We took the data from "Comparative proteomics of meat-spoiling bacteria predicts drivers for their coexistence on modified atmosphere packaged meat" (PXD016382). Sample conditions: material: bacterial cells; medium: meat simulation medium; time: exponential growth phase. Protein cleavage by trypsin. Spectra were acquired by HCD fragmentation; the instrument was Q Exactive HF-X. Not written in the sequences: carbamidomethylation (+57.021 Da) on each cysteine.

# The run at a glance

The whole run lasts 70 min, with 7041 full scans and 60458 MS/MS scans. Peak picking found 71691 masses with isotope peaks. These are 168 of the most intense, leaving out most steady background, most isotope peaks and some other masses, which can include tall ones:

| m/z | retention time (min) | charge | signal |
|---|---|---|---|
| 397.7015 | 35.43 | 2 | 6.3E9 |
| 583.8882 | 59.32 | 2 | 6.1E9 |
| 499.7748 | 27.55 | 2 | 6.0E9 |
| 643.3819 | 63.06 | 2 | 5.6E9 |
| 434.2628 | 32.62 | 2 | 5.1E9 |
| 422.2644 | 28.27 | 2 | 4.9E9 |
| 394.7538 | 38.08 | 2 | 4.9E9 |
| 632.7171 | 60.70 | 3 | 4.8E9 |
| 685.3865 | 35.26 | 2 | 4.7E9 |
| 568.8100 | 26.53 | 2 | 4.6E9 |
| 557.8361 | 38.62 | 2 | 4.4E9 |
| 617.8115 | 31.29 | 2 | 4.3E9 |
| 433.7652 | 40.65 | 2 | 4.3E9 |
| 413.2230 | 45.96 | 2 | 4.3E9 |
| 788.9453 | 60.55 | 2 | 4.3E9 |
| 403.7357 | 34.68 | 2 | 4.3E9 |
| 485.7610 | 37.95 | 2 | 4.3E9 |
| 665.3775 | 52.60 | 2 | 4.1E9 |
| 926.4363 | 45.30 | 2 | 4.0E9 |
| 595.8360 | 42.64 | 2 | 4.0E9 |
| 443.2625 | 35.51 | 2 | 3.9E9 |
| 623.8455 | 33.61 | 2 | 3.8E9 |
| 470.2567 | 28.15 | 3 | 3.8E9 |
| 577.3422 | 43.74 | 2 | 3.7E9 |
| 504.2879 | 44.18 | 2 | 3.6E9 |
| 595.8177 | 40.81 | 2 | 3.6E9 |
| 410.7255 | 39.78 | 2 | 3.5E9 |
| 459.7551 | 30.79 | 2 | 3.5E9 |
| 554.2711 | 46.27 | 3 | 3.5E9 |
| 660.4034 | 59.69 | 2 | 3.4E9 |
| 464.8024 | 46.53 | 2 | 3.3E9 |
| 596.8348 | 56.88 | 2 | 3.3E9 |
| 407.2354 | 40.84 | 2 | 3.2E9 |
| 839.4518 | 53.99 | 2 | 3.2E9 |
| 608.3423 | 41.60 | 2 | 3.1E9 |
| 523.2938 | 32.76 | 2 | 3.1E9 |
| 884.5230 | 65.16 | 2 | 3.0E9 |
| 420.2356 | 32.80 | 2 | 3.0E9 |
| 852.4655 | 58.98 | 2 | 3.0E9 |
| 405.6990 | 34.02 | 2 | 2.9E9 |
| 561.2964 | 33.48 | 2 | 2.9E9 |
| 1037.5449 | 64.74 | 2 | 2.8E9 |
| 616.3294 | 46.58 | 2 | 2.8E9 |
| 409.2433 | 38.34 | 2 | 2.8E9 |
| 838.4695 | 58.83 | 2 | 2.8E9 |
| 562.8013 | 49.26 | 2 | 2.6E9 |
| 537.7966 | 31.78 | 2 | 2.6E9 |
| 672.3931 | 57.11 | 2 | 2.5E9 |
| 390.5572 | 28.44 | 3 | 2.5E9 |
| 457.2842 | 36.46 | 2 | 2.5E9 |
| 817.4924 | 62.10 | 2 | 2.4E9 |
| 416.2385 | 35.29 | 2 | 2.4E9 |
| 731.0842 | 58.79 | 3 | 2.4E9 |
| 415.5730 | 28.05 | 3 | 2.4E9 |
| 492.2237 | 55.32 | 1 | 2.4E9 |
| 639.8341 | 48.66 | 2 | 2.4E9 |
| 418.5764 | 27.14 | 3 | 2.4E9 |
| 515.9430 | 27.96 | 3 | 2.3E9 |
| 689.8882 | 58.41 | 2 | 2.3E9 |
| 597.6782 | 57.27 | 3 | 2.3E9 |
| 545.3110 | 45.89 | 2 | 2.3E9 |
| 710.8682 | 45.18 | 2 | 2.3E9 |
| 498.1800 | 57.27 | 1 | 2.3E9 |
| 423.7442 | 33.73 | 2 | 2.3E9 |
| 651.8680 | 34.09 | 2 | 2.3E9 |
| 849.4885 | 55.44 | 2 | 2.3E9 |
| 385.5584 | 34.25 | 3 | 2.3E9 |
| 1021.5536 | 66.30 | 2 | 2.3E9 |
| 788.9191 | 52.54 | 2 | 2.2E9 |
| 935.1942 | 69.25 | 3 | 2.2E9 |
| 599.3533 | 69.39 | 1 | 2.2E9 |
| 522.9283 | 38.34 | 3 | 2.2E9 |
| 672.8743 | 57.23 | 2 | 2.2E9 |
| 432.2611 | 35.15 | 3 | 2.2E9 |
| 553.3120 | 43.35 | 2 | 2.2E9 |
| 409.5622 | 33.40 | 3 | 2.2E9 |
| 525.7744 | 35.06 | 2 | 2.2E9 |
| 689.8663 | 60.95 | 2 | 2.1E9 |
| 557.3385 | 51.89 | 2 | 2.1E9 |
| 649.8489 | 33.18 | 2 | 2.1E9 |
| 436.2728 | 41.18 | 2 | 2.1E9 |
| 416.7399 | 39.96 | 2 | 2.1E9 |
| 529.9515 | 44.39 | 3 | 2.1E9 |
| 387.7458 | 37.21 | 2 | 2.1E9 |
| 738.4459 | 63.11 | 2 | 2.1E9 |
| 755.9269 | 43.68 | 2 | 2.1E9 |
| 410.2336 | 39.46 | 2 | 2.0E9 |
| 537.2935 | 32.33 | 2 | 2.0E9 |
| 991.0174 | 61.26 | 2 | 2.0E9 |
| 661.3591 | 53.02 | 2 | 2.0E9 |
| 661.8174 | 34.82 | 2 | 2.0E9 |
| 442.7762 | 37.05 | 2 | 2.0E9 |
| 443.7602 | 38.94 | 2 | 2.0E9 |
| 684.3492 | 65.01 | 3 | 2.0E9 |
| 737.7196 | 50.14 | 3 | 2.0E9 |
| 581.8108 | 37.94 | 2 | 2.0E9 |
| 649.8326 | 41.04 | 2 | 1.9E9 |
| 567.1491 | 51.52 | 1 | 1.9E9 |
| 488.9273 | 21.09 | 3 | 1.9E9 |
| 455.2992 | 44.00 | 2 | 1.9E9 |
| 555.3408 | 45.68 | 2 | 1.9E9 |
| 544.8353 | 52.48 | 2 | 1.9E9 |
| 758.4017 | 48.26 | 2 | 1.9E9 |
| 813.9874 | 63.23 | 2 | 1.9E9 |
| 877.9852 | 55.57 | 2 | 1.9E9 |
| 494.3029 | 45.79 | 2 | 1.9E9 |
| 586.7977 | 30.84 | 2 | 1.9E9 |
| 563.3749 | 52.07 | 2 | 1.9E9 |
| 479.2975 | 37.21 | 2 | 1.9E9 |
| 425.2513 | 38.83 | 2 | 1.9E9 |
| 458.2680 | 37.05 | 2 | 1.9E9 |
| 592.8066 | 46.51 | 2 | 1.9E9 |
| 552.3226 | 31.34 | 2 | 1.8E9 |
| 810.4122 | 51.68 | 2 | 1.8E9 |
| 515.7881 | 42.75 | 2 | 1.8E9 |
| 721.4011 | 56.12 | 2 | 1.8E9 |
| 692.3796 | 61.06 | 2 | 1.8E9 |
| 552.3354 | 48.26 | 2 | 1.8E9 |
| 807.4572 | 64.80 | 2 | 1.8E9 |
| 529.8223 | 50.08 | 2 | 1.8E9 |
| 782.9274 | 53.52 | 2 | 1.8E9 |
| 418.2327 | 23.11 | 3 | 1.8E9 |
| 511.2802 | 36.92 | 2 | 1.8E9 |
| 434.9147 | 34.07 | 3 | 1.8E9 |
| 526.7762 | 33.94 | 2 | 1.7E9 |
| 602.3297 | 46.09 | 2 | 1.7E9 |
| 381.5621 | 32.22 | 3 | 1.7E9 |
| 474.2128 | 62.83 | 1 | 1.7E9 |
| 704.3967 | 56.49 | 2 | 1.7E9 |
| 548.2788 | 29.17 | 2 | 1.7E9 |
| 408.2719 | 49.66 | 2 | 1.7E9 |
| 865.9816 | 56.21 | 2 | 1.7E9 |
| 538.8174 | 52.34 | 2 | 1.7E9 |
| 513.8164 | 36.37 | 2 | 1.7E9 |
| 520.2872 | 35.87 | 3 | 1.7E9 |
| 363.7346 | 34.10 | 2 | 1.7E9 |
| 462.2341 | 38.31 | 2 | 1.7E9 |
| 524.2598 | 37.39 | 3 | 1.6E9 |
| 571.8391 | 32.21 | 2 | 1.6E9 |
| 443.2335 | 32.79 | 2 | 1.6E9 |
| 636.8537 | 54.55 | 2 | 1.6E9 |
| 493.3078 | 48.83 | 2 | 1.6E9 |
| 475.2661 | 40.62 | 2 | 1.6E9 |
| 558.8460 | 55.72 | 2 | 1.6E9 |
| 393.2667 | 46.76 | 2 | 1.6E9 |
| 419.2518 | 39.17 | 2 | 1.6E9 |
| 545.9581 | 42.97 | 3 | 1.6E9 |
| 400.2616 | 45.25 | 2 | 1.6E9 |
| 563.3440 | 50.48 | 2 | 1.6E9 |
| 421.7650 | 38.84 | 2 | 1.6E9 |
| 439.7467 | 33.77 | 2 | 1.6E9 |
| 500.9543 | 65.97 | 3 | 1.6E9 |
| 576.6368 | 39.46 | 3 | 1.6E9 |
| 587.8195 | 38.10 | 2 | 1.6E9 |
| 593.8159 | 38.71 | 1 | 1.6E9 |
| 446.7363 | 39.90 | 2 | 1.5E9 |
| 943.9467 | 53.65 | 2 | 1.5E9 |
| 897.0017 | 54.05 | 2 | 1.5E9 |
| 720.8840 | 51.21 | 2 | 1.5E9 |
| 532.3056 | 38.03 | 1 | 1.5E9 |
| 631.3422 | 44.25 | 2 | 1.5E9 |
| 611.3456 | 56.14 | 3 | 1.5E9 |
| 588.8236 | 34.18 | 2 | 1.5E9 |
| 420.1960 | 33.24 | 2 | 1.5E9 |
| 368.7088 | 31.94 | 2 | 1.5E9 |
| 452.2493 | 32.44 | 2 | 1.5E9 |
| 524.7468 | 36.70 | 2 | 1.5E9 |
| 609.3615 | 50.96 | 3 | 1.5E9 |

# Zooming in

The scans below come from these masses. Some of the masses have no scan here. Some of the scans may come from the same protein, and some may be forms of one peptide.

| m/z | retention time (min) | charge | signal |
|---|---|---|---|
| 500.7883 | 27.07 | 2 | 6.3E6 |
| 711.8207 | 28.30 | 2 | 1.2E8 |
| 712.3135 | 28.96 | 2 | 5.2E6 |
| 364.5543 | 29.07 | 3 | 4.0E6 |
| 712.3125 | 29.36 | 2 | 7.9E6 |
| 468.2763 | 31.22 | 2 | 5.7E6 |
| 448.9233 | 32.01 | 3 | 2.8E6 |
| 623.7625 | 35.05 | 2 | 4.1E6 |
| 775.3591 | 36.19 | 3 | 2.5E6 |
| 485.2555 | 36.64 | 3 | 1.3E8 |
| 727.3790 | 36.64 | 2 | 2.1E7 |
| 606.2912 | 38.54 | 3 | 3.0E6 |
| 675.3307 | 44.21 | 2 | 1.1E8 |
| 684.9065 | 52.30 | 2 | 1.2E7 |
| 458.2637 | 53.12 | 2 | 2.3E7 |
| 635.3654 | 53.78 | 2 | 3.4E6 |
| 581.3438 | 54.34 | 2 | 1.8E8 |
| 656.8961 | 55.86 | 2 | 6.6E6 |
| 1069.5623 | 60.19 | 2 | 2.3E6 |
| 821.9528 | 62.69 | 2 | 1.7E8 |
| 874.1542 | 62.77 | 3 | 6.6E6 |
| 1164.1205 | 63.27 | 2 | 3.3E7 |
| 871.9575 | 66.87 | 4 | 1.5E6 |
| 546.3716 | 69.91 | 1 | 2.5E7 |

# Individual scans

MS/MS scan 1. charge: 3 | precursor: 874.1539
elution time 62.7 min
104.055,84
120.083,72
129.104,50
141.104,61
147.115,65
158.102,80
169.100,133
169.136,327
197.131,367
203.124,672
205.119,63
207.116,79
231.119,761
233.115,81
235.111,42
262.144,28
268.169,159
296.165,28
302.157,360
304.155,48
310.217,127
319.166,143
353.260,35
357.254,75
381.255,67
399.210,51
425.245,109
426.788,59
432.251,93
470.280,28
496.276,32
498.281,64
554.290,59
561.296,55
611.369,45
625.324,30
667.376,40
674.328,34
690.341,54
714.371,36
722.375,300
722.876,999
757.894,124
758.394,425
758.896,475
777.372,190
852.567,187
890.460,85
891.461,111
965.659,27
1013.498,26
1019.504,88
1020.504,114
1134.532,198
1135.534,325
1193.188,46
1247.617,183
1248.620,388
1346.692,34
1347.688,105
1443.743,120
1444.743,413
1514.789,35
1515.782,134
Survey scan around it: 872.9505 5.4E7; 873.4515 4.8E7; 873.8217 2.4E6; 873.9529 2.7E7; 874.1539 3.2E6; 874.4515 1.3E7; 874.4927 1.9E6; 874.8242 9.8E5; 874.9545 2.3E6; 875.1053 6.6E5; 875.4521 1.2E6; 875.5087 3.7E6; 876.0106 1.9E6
Candidates:
1. FSPSNFEVGFGKEEVIPALTLPLK via the M+1 peak	0.50
Protein: Helicase-exonuclease AddAB subunit AddB (addB, A0A1D2LUC4), if the peptide is right
Matched peaks:
147.12 → y1
357.25 → y3
852.57 → y8
426.79 → y8++
965.66 → y9
235.11 → b2
129.10 → y1-H2O
207.12 → a2
120.08 → Imm-F

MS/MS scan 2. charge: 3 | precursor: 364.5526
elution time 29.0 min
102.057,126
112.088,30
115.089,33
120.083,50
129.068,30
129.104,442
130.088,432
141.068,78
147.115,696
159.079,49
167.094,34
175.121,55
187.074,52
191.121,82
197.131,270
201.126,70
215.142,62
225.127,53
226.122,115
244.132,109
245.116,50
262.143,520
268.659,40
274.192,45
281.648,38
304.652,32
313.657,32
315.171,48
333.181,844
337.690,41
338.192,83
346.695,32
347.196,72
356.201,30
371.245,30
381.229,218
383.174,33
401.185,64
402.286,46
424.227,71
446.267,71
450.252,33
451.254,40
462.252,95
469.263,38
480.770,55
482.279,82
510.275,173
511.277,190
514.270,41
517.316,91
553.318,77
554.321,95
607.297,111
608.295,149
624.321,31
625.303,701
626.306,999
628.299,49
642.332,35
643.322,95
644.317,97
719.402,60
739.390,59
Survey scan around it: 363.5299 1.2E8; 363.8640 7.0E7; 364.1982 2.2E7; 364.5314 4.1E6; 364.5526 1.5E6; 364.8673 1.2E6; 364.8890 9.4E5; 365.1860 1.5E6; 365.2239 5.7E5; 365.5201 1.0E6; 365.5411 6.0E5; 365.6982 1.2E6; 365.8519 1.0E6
Candidates:
1. RFGTIDKVR	0.90
Protein: NADH-dependent alcohol dehydrogenase (CNY62_00410, A0A1D2LK50)
Matched peaks:
175.12 → y1
274.19 → y2
402.29 → y3
517.32 → y4
462.25 → b4
112.09 → Imm-R-NH3
120.08 → Imm-F

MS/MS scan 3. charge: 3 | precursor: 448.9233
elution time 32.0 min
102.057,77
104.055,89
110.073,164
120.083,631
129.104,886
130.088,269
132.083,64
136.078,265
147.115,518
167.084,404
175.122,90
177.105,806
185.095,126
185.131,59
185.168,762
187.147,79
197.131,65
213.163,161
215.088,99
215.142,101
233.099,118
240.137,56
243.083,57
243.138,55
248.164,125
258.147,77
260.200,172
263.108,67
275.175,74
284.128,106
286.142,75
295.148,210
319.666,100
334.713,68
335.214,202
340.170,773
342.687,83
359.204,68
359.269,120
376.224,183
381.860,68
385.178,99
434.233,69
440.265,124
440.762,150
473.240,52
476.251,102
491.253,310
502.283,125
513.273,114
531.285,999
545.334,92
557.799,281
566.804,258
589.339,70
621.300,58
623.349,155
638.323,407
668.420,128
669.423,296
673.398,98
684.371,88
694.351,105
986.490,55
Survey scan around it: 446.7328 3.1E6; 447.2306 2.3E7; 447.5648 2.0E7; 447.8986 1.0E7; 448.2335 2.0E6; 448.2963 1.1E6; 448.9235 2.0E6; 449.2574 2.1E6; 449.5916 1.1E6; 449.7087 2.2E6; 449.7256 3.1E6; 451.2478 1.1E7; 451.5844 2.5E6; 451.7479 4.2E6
Candidates:
1. VIESDKQADVLK	0.99
Protein: Helicase-exonuclease AddAB subunit AddB (addB, A0A1D2LUC4)
Matched peaks:
147.12 → y1
260.20 → y2
359.27 → y3
545.33 → y5
673.40 → y6
502.28 → y9++
566.80 → y10++
623.35 → y11++
213.16 → b2
986.49 → b9
129.10 → y1-H2O
130.09 → y1-NH3
557.80 → y10-H2O++
185.17 → a2
286.14 → int(ADV)
102.06 → Imm-E

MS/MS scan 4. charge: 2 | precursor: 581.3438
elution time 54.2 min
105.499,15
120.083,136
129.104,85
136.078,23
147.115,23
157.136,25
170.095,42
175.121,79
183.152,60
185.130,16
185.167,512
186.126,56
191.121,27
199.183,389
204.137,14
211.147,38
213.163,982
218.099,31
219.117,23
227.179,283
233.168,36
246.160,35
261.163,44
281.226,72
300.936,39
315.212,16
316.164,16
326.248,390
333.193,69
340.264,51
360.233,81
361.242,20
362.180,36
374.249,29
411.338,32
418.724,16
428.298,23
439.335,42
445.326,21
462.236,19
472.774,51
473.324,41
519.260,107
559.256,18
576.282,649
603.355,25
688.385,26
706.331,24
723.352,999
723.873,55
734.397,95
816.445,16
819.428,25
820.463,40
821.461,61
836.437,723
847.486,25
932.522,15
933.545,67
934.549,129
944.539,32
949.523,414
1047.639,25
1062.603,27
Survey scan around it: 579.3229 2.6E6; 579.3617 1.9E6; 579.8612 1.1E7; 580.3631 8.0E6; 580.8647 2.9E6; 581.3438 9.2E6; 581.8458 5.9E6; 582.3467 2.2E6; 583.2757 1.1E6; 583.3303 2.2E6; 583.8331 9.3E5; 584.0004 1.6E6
Candidates:
1. VLILFGGESAR	0.99
Protein: NADH-dependent alcohol dehydrogenase (CNY62_00410, A0A1D2LK50)
Matched peaks:
175.12 → y1
246.16 → y2
333.19 → y3
462.24 → y4
519.26 → y5
576.28 → y6
723.35 → y7
362.18 → y7++
836.44 → y8
418.72 → y8++
949.52 → y9
1062.60 → y10
213.16 → b2
326.25 → b3
439.34 → b4
316.16 → y3-NH3
559.26 → y6-NH3
706.33 → y7-NH3
185.17 → a2
411.34 → a4
199.18 → int(LI-CO)
227.18 → int(LI)
233.17 → int(LF-CO)
261.16 → int(LF)
340.26 → int(LIL)
374.25 → int(ILF)
120.08 → Imm-F
Likely co-fragmented peptide: FAPIMSEVIR, charge 2, m/z 581.83; its peaks: b2 219.12, y5 603.36, y6 734.40, y7 847.49, y8 944.54

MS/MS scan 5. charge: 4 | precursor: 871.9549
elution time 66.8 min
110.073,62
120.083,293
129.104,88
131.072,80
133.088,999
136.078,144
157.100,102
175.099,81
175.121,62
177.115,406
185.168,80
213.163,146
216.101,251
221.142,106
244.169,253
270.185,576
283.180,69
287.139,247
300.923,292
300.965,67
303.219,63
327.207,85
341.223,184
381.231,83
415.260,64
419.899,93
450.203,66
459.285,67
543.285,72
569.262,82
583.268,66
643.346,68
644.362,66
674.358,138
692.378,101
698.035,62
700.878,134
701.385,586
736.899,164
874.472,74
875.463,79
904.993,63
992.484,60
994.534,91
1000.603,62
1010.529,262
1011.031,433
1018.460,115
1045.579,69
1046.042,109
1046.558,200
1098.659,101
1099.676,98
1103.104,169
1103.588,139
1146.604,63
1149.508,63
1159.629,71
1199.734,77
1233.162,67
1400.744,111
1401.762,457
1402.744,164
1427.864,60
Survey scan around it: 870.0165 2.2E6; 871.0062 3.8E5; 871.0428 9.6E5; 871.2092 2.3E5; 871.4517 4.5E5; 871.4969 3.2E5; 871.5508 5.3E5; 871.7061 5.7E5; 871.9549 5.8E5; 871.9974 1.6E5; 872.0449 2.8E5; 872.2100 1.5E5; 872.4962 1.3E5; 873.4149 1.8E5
Candidates:
1. TNAYPDENIFIIAPDQ[+0.9840]MTYQIEHALLVHPK via the M+2 peak	0.50
2. TNAYPDENIFIIAPDQMTYQ[+0.9840]IEHALLVHPK via the M+2 peak	0.40
Protein: Helicase-exonuclease AddAB subunit AddB (addB, A0A1D2LUC4)
Matched peaks, assuming the first:
244.17 → y2
381.23 → y3
904.99 → y15++
1011.03 → y17++
674.36 → y17+++
1046.56 → y18++
698.04 → y18+++
1103.10 → y19++
1159.63 → y20++
1233.16 → y21++
216.10 → b2
287.14 → b3
450.20 → b4
1018.46 → b9
129.10 → y1-H2O
1402.74 → y24-NH3++
569.26 → int(PDENI)
110.07 → Imm-H
120.08 → Imm-F
136.08 → Imm-Y

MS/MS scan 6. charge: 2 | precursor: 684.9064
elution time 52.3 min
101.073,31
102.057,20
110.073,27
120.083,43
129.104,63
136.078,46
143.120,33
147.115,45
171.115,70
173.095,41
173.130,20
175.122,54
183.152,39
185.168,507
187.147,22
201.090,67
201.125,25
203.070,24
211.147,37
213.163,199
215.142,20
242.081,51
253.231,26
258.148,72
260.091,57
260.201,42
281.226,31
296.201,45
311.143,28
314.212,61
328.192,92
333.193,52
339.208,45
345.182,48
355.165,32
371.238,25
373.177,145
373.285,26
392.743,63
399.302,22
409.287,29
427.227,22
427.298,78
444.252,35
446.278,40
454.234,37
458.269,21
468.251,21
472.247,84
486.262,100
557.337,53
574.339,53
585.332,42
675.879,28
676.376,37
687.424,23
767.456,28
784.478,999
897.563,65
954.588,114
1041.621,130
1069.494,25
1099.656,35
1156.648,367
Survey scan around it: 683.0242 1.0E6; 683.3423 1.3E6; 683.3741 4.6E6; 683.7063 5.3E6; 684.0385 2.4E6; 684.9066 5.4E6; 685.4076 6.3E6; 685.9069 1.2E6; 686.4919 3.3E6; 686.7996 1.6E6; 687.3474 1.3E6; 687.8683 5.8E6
Candidates:
1. LVDSGLPIQLSAR	0.99
Protein: Helicase-exonuclease AddAB subunit AddB (addB, A0A1D2LUC4)
Matched peaks:
175.12 → y1
333.19 → y3
446.28 → y4
574.34 → y5
687.42 → y6
784.48 → y7
392.74 → y7++
897.56 → y8
954.59 → y9
1041.62 → y10
1156.65 → y11
213.16 → b2
328.19 → b3
472.25 → b5
585.33 → b6
767.46 → y7-NH3
454.23 → b5-H2O
185.17 → a2
444.25 → a5
557.34 → a6
143.12 → int(GL-CO)
171.12 → int(GL)
173.13 → int(LS-CO)
183.15 → int(LP-CO)
201.13 → int(LS)
203.07 → int(DS)
211.15 → int(LP)
242.08 → int(DSG-H2O)
258.15 → int(SGL)
260.09 → int(DSG)
339.21 → int(PIQ)
373.18 → int(DSGL)
101.07 → Imm-Q

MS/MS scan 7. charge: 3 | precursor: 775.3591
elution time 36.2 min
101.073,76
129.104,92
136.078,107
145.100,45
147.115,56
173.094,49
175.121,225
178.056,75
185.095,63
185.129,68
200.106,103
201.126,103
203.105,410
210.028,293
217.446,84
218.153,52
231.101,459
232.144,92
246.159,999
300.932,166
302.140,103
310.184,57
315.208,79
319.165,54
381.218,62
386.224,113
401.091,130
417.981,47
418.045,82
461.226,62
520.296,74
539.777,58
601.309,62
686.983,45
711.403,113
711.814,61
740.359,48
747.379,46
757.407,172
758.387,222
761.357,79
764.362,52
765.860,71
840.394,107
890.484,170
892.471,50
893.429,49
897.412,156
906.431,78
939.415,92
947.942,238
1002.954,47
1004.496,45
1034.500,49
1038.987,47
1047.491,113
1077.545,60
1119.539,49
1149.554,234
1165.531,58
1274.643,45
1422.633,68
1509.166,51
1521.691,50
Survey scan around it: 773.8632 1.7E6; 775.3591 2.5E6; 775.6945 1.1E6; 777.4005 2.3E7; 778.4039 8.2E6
Candidates:
1. TEAQTNGTVEQMQMHEQAYK	0.99
Protein: Helicase-exonuclease AddAB subunit AddB (addB, A0A1D2LUC4)
Matched peaks:
147.12 → y1
310.18 → y2
381.22 → y3
906.43 → y7
1034.50 → y8
1165.53 → y9
1422.63 → y11
711.81 → y11++
1521.69 → y12
761.36 → y12++
840.39 → y14++
897.41 → y15++
947.94 → y16++
1047.49 → y18++
231.10 → b2
302.14 → b3
129.10 → y1-H2O
939.42 → y16-NH3++
1002.95 → y17-H2O++
1038.99 → y18-NH3++
203.11 → a2
101.07 → Imm-Q
136.08 → Imm-Y

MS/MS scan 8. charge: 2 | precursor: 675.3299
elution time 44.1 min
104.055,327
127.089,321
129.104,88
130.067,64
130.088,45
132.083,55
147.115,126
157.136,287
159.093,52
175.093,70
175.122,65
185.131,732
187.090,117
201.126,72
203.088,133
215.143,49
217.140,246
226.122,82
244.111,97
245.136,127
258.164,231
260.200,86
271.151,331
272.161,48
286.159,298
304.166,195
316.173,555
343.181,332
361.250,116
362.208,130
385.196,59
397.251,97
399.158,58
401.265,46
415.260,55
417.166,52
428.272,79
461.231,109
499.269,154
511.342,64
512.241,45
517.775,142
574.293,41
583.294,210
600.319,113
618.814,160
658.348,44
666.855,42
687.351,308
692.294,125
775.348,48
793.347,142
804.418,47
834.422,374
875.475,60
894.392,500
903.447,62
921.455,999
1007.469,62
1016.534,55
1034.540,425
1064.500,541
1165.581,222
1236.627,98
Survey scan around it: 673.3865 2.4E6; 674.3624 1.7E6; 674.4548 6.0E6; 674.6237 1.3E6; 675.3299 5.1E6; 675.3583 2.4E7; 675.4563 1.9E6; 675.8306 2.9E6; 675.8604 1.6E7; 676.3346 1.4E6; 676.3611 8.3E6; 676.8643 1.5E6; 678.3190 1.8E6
Candidates:
1. VWGITTGTDDER	0.99
Protein: NADH-dependent alcohol dehydrogenase (CNY62_00410, A0A1D2LK50)
Matched peaks:
175.12 → y1
304.17 → y2
692.29 → y6
793.35 → y7
894.39 → y8
1007.47 → y9
1064.50 → y10
286.16 → b2
343.18 → b3
258.16 → a2
159.09 → Imm-W
Likely co-fragmented peptide: IAMLSFSTHGSAK, charge 2, m/z 675.36; its peaks: y1 147.12, b2 185.13, b3 316.17, y4 362.21, y5 499.27, y6 600.32, y7 687.35, y8 834.42, y9 921.46, y10 1034.54, y11 1165.58, y12 1236.63

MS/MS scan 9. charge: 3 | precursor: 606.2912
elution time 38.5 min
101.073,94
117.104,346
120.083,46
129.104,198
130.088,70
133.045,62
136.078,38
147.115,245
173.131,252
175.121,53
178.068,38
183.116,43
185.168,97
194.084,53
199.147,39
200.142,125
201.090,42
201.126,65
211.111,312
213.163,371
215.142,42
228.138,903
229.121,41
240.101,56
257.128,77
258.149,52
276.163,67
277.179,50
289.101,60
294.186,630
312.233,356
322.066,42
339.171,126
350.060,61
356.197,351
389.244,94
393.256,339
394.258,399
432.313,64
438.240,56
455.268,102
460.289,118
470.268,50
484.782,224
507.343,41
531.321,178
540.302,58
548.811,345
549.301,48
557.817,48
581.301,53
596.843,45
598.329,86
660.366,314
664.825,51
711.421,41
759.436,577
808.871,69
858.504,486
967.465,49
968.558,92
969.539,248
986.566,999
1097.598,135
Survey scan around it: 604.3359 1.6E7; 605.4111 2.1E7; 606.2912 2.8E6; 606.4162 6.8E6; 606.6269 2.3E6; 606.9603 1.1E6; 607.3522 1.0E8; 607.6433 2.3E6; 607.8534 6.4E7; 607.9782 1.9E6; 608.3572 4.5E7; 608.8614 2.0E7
Candidates:
1. SICQFDVANDKNSYR	0.90
Protein: Helicase-exonuclease AddAB subunit AddB (addB, A0A1D2LUC4)
Matched peaks:
175.12 → y1
967.47 → y8
664.83 → y11++
808.87 → y13++
201.13 → b2
183.12 → b2-H2O
173.13 → a2
101.07 → Imm-Q
120.08 → Imm-F
133.05 → Imm-C(cam)
136.08 → Imm-Y

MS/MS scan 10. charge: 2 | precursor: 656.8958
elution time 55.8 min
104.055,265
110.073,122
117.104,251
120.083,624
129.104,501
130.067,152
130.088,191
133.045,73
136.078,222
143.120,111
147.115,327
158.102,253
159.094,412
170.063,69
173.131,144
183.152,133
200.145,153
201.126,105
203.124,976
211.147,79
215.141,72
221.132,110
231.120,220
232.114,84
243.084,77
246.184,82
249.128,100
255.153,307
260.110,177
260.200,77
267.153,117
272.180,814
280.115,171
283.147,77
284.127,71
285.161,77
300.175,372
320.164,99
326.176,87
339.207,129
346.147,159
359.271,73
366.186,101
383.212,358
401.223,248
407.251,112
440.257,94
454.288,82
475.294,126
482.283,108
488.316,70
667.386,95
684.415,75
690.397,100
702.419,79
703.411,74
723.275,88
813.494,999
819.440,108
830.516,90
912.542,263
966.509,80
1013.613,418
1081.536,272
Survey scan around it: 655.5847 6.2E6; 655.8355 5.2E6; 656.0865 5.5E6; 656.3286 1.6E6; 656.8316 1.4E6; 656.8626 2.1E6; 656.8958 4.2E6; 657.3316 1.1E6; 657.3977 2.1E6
Candidates:
1. WLTVPLQTLNK	0.98
Protein: Helicase-exonuclease AddAB subunit AddB (addB, A0A1D2LUC4)
Matched peaks:
147.12 → y1
475.29 → y4
813.49 → y7
407.25 → y7++
1013.61 → y9
300.18 → b2
401.22 → b3
129.10 → y1-H2O
130.09 → y1-NH3
383.21 → b3-H2O
482.28 → b4-H2O
272.18 → a2
339.21 → int(PLQ)
440.26 → int(PLQT)
667.39 → int(PLQTLN)
159.09 → Imm-W
Likely co-fragmented peptide: MVDFEMAEIVK, charge 2, m/z 656.33; its peaks: b2 231.12, y2 246.18, b3 346.15, y3 359.27, y4 488.32, y6 690.40, y7 819.44, y8 966.51, y9 1081.54

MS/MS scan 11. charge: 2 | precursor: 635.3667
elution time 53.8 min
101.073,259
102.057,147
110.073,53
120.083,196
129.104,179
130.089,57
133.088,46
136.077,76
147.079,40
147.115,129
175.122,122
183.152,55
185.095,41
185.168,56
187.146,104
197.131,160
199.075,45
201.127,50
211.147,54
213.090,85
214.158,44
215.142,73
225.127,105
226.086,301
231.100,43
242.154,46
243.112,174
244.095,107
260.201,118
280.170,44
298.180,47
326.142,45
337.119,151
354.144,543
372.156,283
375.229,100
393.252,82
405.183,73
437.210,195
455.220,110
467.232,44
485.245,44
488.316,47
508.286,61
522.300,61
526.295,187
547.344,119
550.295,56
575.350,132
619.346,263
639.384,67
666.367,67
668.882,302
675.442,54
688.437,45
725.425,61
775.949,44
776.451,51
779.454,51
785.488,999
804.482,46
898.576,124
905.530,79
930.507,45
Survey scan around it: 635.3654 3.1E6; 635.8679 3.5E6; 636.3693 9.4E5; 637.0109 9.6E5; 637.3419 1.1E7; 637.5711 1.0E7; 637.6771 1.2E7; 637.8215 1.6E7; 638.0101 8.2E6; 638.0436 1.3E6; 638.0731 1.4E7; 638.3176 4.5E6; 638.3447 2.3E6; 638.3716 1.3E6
Candidates:
1. ENQLPLSIDLK	0.99
Protein: Helicase-exonuclease AddAB subunit AddB (addB, A0A1D2LUC4)
Matched peaks:
147.12 → y1
260.20 → y2
375.23 → y3
488.32 → y4
575.35 → y5
688.44 → y6
785.49 → y7
393.25 → y7++
898.58 → y8
244.10 → b2
372.16 → b3
485.25 → b4
129.10 → y1-H2O
130.09 → y1-NH3
226.09 → b2-H2O
354.14 → b3-H2O
467.23 → b4-H2O
102.06 → a1
183.15 → int(LP-CO)
201.13 → int(LS)
211.15 → int(LP)
214.16 → int(QL-CO)
242.15 → int(QL)
243.11 → int(NQ)
280.17 → int(PLS-H2O)
298.18 → int(PLS)
526.30 → int(PLSID)
639.38 → int(PLSIDL)
101.07 → Imm-Q

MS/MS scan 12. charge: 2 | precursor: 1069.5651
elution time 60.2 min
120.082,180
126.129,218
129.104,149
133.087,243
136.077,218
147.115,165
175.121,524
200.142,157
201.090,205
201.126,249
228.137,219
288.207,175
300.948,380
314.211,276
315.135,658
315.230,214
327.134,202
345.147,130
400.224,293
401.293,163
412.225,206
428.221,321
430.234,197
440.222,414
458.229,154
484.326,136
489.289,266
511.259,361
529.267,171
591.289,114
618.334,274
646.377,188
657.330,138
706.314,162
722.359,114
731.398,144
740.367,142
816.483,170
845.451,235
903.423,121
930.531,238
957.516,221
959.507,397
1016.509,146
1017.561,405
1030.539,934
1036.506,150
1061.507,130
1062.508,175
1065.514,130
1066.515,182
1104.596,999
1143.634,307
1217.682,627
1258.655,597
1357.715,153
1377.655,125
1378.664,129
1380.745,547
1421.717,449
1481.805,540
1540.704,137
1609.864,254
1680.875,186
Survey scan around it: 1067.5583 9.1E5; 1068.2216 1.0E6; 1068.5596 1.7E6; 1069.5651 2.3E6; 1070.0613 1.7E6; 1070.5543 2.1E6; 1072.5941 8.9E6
Candidates:
1. ETGGLAQTYLSSNGLNMLIR	0.99
Protein: Helicase-exonuclease AddAB subunit AddB (addB, A0A1D2LUC4)
Matched peaks:
175.12 → y1
288.21 → y2
401.29 → y3
646.38 → y5
816.48 → y7
930.53 → y8
1017.56 → y9
1104.60 → y10
1217.68 → y11
1380.75 → y12
1481.81 → y13
1609.86 → y14
1680.88 → y15
345.15 → b4
458.23 → b5
529.27 → b6
657.33 → b7
327.13 → b4-H2O
440.22 → b5-H2O
511.26 → b6-H2O
740.37 → b8-H2O
903.42 → b9-H2O
1016.51 → b10-H2O
430.23 → a5
200.14 → int(LN-CO)
201.13 → int(LS)
228.14 → int(LN)
136.08 → Imm-Y

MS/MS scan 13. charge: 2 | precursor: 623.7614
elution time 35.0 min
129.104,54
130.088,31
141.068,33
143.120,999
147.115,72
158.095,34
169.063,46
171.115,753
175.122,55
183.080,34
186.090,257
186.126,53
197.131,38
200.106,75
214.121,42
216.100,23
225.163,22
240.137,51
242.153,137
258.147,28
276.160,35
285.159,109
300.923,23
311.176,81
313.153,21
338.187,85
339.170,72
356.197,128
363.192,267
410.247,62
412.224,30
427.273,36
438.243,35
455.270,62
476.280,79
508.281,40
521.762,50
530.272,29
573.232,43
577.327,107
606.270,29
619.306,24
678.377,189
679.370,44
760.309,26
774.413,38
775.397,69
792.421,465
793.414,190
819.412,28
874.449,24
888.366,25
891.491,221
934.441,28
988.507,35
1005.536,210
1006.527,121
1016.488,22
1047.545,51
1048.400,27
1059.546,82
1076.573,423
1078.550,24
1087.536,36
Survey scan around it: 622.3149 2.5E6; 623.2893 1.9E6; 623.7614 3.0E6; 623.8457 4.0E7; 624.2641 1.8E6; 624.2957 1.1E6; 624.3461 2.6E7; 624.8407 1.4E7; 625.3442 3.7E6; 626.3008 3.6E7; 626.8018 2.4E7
Candidates:
1. TPCQFCDYR	0.99
Protein: Helicase-exonuclease AddAB subunit AddB (addB, A0A1D2LUC4)
Matched peaks:
175.12 → y1
338.19 → y2
760.31 → y5
888.37 → y6
1048.40 → y7
573.23 → y8++
158.10 → y1-NH3
171.12 → a2

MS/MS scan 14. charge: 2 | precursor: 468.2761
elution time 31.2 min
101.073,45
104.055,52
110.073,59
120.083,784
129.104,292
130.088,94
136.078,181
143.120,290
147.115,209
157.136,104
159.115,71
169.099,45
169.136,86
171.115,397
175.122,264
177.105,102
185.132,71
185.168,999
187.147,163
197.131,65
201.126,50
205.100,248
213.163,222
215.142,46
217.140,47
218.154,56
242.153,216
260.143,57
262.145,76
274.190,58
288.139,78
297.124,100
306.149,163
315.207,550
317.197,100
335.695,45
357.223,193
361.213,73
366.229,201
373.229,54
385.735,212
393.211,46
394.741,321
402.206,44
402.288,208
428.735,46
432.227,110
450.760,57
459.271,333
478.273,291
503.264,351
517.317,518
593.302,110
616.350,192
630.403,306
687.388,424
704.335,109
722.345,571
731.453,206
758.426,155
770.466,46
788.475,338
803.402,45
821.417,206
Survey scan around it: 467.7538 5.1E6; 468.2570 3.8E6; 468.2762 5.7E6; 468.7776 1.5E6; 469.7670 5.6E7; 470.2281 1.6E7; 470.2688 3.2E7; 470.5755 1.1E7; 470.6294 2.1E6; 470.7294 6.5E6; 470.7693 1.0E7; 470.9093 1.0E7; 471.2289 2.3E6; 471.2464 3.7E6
Relative to scan 2, the neutral mass is about 156.10 Da lighter. Shared peaks include scan 2's y1, y2, y3 and y4. Shifted by that mass: that scan's b4 to 306.15 (b3 here).
Candidates:
1. FGTIDKVR	0.99
Protein: NADH-dependent alcohol dehydrogenase (CNY62_00410, A0A1D2LK50)
Matched peaks:
175.12 → y1
274.19 → y2
402.29 → y3
517.32 → y4
630.40 → y5
731.45 → y6
366.23 → y6++
788.48 → y7
394.74 → y7++
205.10 → b2
306.15 → b3
357.22 → y6-H2O++
770.47 → y7-H2O
385.74 → y7-H2O++
288.14 → b3-H2O
177.11 → a2
459.27 → p-H2O++
120.08 → Imm-F
Likely co-fragmented peptide: LVEDYPAK, charge 2, m/z 467.75; its peaks: y1 147.12, b2 213.16, y2 218.15, y3 315.21, y4 478.27, y5 593.30, y6 722.35, y7 821.42

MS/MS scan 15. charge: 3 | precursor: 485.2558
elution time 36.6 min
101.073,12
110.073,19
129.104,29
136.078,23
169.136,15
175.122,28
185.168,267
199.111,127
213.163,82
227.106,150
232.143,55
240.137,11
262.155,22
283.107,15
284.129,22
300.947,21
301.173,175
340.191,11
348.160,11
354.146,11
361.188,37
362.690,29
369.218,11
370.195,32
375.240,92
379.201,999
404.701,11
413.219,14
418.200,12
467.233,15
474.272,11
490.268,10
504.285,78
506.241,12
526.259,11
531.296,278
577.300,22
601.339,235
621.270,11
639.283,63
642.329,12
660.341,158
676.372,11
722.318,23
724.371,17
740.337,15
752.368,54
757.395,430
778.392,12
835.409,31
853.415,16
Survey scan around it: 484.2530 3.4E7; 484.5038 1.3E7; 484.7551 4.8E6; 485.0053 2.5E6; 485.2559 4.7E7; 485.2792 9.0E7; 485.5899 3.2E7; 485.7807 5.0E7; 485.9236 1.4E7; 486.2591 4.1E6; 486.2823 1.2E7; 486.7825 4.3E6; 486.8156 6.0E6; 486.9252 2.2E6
Candidates:
1. LSEHGDLTPEISR	0.99
Protein: NADH-dependent alcohol dehydrogenase (CNY62_00410, A0A1D2LK50)
Matched peaks:
175.12 → y1
262.16 → y2
375.24 → y3
504.29 → y4
601.34 → y5
301.17 → y5++
467.23 → b4
639.28 → b6
752.37 → b7
853.42 → b8
506.24 → b5-H2O
621.27 → b6-H2O
835.41 → b8-H2O
724.37 → a7
340.19 → int(PEI)
354.15 → int(SEH)
110.07 → Imm-H
Likely co-fragmented peptide: LVPEGIEGR, charge 2, m/z 485.28; its peaks: b2 213.16, y2 232.14, y3 361.19, y4 474.27, y5 531.30, y6 660.34, y7 757.40

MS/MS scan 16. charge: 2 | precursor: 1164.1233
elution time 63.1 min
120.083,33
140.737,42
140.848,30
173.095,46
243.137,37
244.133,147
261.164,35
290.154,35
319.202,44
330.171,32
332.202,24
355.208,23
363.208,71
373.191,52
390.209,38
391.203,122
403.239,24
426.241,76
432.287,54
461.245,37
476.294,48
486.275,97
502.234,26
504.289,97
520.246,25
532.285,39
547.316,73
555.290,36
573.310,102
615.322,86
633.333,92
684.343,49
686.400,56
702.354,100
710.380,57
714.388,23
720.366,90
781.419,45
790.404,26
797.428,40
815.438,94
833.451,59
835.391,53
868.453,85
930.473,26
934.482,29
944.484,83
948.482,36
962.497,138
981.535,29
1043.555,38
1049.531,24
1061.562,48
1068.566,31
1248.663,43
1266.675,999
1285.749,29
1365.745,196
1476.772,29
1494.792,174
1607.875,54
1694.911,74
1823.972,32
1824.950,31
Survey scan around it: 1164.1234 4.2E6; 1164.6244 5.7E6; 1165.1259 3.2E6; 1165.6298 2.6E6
Candidates:
1. TAAFLESLEVPTSLSAYDLTAK	0.99
Protein: NADH-dependent alcohol dehydrogenase (CNY62_00410, A0A1D2LK50)
Matched peaks:
319.20 → y3
432.29 → y4
547.32 → y5
710.38 → y6
781.42 → y7
868.45 → y8
981.54 → y9
1068.57 → y10
1266.68 → y12
1365.75 → y13
1494.79 → y14
1607.88 → y15
1694.91 → y16
173.10 → b2
244.13 → b3
391.20 → b4
504.29 → b5
633.33 → b6
720.37 → b7
833.45 → b8
962.50 → b9
1061.56 → b10
1248.66 → y12-H2O
1476.77 → y14-H2O
373.19 → b4-H2O
486.28 → b5-H2O
615.32 → b6-H2O
702.35 → b7-H2O
815.44 → b8-H2O
944.48 → b9-H2O
1043.56 → b10-H2O
363.21 → a4
476.29 → a5
243.14 → int(LE)
261.16 → int(FL)
290.15 → int(AAF)
330.17 → int(LES)
332.20 → int(AFL)
390.21 → int(FLE)
403.24 → int(AAFL)
461.25 → int(AFLE)
120.08 → Imm-F

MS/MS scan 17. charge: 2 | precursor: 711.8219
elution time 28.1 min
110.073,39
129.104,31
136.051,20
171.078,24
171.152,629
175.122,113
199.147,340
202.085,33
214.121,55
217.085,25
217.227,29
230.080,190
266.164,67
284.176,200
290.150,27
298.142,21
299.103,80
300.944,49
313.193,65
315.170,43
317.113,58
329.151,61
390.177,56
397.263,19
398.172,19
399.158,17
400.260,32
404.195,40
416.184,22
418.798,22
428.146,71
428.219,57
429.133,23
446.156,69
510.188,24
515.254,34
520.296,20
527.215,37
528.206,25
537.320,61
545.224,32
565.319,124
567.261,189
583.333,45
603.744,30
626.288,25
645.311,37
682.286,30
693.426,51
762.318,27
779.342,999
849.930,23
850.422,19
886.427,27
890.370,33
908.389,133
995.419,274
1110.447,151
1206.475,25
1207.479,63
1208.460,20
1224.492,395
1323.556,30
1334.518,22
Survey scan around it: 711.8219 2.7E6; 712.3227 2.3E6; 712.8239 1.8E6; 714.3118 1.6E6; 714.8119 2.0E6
Candidates:
1. VVNDSEPDYNDR	0.99
Protein: NADH-dependent alcohol dehydrogenase (CNY62_00410, A0A1D2LK50)
Matched peaks:
175.12 → y1
290.15 → y2
404.20 → y3
567.26 → y4
682.29 → y5
779.34 → y6
390.18 → y6++
908.39 → y7
995.42 → y8
1110.45 → y9
1224.49 → y10
1323.56 → y11
199.15 → b2
313.19 → b3
428.22 → b4
515.25 → b5
762.32 → y6-NH3
890.37 → y7-H2O
1206.48 → y10-H2O
1207.48 → y10-NH3
603.74 → y10-H2O++
626.29 → b6-H2O
171.15 → a2
202.09 → int(ND-CO)
214.12 → int(VN)
217.09 → int(SE)
230.08 → int(ND)
299.10 → int(NDS-H2O)
317.11 → int(NDS)
329.15 → int(VND)
416.18 → int(VNDS)
446.16 → int(NDSE)

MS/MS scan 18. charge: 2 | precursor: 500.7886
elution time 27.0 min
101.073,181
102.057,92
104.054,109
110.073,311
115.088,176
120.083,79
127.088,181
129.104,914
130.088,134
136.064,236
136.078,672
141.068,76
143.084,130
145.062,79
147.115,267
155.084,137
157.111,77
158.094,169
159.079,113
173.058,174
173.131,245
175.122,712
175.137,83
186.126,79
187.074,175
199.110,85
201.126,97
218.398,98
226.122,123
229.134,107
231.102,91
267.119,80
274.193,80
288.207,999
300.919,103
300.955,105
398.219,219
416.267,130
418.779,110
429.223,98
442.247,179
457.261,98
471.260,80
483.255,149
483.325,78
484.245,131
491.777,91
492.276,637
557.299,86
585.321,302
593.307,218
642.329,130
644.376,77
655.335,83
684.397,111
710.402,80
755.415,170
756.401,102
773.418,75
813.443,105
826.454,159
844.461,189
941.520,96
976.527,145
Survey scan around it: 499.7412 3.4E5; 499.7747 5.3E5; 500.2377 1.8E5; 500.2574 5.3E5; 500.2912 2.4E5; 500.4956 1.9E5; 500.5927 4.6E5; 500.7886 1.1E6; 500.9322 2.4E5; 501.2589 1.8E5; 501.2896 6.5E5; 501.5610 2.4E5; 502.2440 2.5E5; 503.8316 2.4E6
Candidates:
1. RAEVEGIAR	0.99
Protein: Helicase-exonuclease AddAB subunit AddB (addB, A0A1D2LUC4)
Matched peaks:
175.12 → y1
416.27 → y4
644.38 → y6
773.42 → y7
844.46 → y8
642.33 → b6
755.42 → b7
826.45 → b8
157.11 → y1-H2O
158.09 → y1-NH3
229.13 → y2-NH3
756.40 → y7-NH3
491.78 → p-H2O++
492.28 → p-NH3++
102.06 → Imm-E

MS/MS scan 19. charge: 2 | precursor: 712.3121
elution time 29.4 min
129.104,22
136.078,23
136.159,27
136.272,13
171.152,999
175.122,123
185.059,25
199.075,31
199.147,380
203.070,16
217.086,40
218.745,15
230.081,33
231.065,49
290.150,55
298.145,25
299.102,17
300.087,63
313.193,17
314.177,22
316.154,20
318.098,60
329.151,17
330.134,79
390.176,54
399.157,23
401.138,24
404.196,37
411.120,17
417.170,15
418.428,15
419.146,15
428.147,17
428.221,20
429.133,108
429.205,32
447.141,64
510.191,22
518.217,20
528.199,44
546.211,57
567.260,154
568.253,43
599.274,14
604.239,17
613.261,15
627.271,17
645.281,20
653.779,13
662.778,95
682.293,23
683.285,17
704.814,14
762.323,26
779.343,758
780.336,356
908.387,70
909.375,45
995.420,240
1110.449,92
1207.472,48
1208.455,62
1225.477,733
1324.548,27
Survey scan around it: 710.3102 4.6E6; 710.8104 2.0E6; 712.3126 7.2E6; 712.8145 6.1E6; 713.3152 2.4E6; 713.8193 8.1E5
Relative to scan 17, this peptide measures about 0.98 Da heavier. The peaks in common include that scan's y3, y4, y5, y6, y6++, y7, y8 and y9. Moved by the same mass: scan 17's b3 to 314.18, b4 to 429.21, y10 to 1225.48, y11 to 1324.55.
Candidates:
1. VVN[+0.9840]DSEPDYNDR	0.99
Protein: NADH-dependent alcohol dehydrogenase (CNY62_00410, A0A1D2LK50)
Matched peaks:
175.12 → y1
290.15 → y2
404.20 → y3
567.26 → y4
682.29 → y5
779.34 → y6
390.18 → y6++
908.39 → y7
995.42 → y8
1110.45 → y9
1225.48 → y10
1324.55 → y11
662.78 → y11++
199.15 → b2
314.18 → b3
429.21 → b4
645.28 → b6
762.32 → y6-NH3
1207.47 → y10-H2O
1208.46 → y10-NH3
604.24 → y10-H2O++
627.27 → b6-H2O
171.15 → a2
185.06 → int(DS-H2O)
199.08 → int(SE-H2O)
203.07 → int(DS)
217.09 → int(SE)
230.08 → int(ND)
231.07 → int(N[+0.9840]D)
300.09 → int(N[+0.9840]DS-H2O)
318.10 → int(N[+0.9840]DS)
330.13 → int(VN[+0.9840]D)
417.17 → int(VN[+0.9840]DS)
447.14 → int(N[+0.9840]DSE)
136.08 → Imm-Y

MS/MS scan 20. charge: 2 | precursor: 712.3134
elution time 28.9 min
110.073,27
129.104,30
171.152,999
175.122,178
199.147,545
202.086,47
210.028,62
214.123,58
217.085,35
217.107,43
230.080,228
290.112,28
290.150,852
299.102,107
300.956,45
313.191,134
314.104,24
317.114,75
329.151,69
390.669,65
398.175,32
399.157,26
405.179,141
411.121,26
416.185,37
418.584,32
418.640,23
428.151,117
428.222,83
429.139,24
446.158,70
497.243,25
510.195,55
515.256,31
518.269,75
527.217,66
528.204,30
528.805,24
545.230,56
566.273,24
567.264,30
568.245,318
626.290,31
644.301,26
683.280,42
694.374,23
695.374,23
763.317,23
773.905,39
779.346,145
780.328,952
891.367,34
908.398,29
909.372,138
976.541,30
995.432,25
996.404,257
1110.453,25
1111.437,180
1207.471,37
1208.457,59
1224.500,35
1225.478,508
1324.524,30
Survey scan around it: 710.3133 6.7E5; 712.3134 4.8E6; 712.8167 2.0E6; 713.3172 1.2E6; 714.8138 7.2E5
Same precursor as scan 19 and at about the same time. A modification may sit on another residue here, which would move the fragments between the two sites. Shared peaks include scan 19's b2, y1, y2 and y10.
Candidates:
1. VVNDSEPDYN[+0.9840]DR	0.99
Protein: NADH-dependent alcohol dehydrogenase (CNY62_00410, A0A1D2LK50)
Matched peaks:
175.12 → y1
290.15 → y2
405.18 → y3
568.25 → y4
780.33 → y6
390.67 → y6++
909.37 → y7
996.40 → y8
1111.44 → y9
1225.48 → y10
199.15 → b2
313.19 → b3
428.22 → b4
515.26 → b5
644.30 → b6
891.37 → y7-H2O
1207.47 → y10-H2O
1208.46 → y10-NH3
497.24 → b5-H2O
626.29 → b6-H2O
171.15 → a2
202.09 → int(ND-CO)
214.12 → int(VN)
217.09 → int(SE)
230.08 → int(ND)
299.10 → int(NDS-H2O)
317.11 → int(NDS)
329.15 → int(VND)
416.19 → int(VNDS)
446.16 → int(NDSE)

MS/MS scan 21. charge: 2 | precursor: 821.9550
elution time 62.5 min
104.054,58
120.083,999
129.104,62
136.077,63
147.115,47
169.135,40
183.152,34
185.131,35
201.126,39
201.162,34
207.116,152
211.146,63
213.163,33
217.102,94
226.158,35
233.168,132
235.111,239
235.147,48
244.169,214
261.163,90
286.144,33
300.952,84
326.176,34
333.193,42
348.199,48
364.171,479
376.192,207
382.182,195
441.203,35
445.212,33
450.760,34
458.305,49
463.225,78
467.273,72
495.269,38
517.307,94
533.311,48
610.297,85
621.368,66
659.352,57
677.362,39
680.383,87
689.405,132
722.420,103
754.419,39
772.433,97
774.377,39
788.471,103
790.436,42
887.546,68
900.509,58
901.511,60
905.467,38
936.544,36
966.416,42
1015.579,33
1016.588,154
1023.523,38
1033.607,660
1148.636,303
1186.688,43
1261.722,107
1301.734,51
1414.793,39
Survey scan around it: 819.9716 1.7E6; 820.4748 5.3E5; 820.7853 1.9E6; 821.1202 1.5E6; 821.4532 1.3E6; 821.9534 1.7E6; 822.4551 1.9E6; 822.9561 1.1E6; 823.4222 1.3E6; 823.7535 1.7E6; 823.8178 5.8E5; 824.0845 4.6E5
Candidates:
1. FSFLDPTLTYTLPK	0.99
Protein: NADH-dependent alcohol dehydrogenase (CNY62_00410, A0A1D2LK50)
Matched peaks:
147.12 → y1
244.17 → y2
458.31 → y4
621.37 → y5
722.42 → y6
1033.61 → y9
517.31 → y9++
1148.64 → y10
1261.72 → y11
235.11 → b2
382.18 → b3
495.27 → b4
610.30 → b5
129.10 → y1-H2O
226.16 → y2-H2O
1016.59 → y9-NH3
217.10 → b2-H2O
364.17 → b3-H2O
207.12 → a2
467.27 → a4
183.15 → int(LP-CO)
211.15 → int(LP)
233.17 → int(FL-CO)
261.16 → int(FL)
326.18 → int(LDP)
348.20 → int(SFL)
376.19 → int(FLD)
463.23 → int(SFLD)
677.36 → int(PTLTYT)
120.08 → Imm-F
136.08 → Imm-Y

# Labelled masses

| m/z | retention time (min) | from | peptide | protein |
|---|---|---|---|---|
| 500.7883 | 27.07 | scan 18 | RAEVEGIAR | addB |
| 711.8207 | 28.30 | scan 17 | VVNDSEPDYNDR | NADH-dependent alcohol dehydrogenase (A0A1D2LK50) |
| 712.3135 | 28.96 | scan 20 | VVNDSEPDYN[+0.9840]DR | NADH-dependent alcohol dehydrogenase (A0A1D2LK50) |
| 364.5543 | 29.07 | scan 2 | RFGTIDKVR | NADH-dependent alcohol dehydrogenase (A0A1D2LK50) |
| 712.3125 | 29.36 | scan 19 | VVN[+0.9840]DSEPDYNDR | NADH-dependent alcohol dehydrogenase (A0A1D2LK50) |
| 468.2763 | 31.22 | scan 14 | FGTIDKVR | NADH-dependent alcohol dehydrogenase (A0A1D2LK50) |
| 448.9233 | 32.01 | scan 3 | VIESDKQADVLK | addB |
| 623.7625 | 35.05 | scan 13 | TPCQFCDYR | addB |
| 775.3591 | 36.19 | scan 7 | TEAQTNGTVEQMQMHEQAYK | addB |
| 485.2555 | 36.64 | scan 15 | LSEHGDLTPEISR | NADH-dependent alcohol dehydrogenase (A0A1D2LK50) |
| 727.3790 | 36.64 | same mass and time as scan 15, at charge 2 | LSEHGDLTPEISR | NADH-dependent alcohol dehydrogenase (A0A1D2LK50) |
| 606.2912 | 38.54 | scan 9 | SICQFDVANDKNSYR | addB |
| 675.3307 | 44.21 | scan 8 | VWGITTGTDDER | NADH-dependent alcohol dehydrogenase (A0A1D2LK50) |
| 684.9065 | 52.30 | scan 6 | LVDSGLPIQLSAR | addB |
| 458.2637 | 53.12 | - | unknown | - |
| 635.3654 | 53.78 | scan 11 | ENQLPLSIDLK | addB |
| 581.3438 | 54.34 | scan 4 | VLILFGGESAR | NADH-dependent alcohol dehydrogenase (A0A1D2LK50) |
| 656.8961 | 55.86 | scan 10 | WLTVPLQTLNK | addB |
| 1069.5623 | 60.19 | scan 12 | ETGGLAQTYLSSNGLNMLIR | addB |
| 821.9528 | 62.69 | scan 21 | FSFLDPTLTYTLPK | NADH-dependent alcohol dehydrogenase (A0A1D2LK50) |
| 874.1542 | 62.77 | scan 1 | FSPSNFEVGFGKEEVIPALTLPLK via the M+1 peak (only a guess) | addB, if the peptide is right |
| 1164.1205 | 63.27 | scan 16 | TAAFLESLEVPTSLSAYDLTAK | NADH-dependent alcohol dehydrogenase (A0A1D2LK50) |
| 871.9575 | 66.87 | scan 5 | TNAYPDENIFIIAPDQ[+0.9840]MTYQIEHALLVHPK via the M+2 peak (uncertain) | addB |
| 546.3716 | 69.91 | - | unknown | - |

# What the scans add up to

- Scans 2, 4, 8, 14, 15, 16, 17, 19, 20 and 21: 8 peptides of NADH-dependent alcohol dehydrogenase (CNY62_00410, A0A1D2LK50). These scans cover residues 33-52, 174-187, 233-244, 314-325, 333-354 and 371-383 of its 390 residues.
- Scans 3, 5, 6, 7, 9, 10, 11, 12, 13 and 18: 10 peptides of Helicase-exonuclease AddAB subunit AddB (addB, A0A1D2LUC4). These scans cover residues 26-55, 77-96, 144-154, 313-321, 472-482, 515-534, 624-636 and 1114-1149 of its 1160 residues. Scan 1 may belong here too.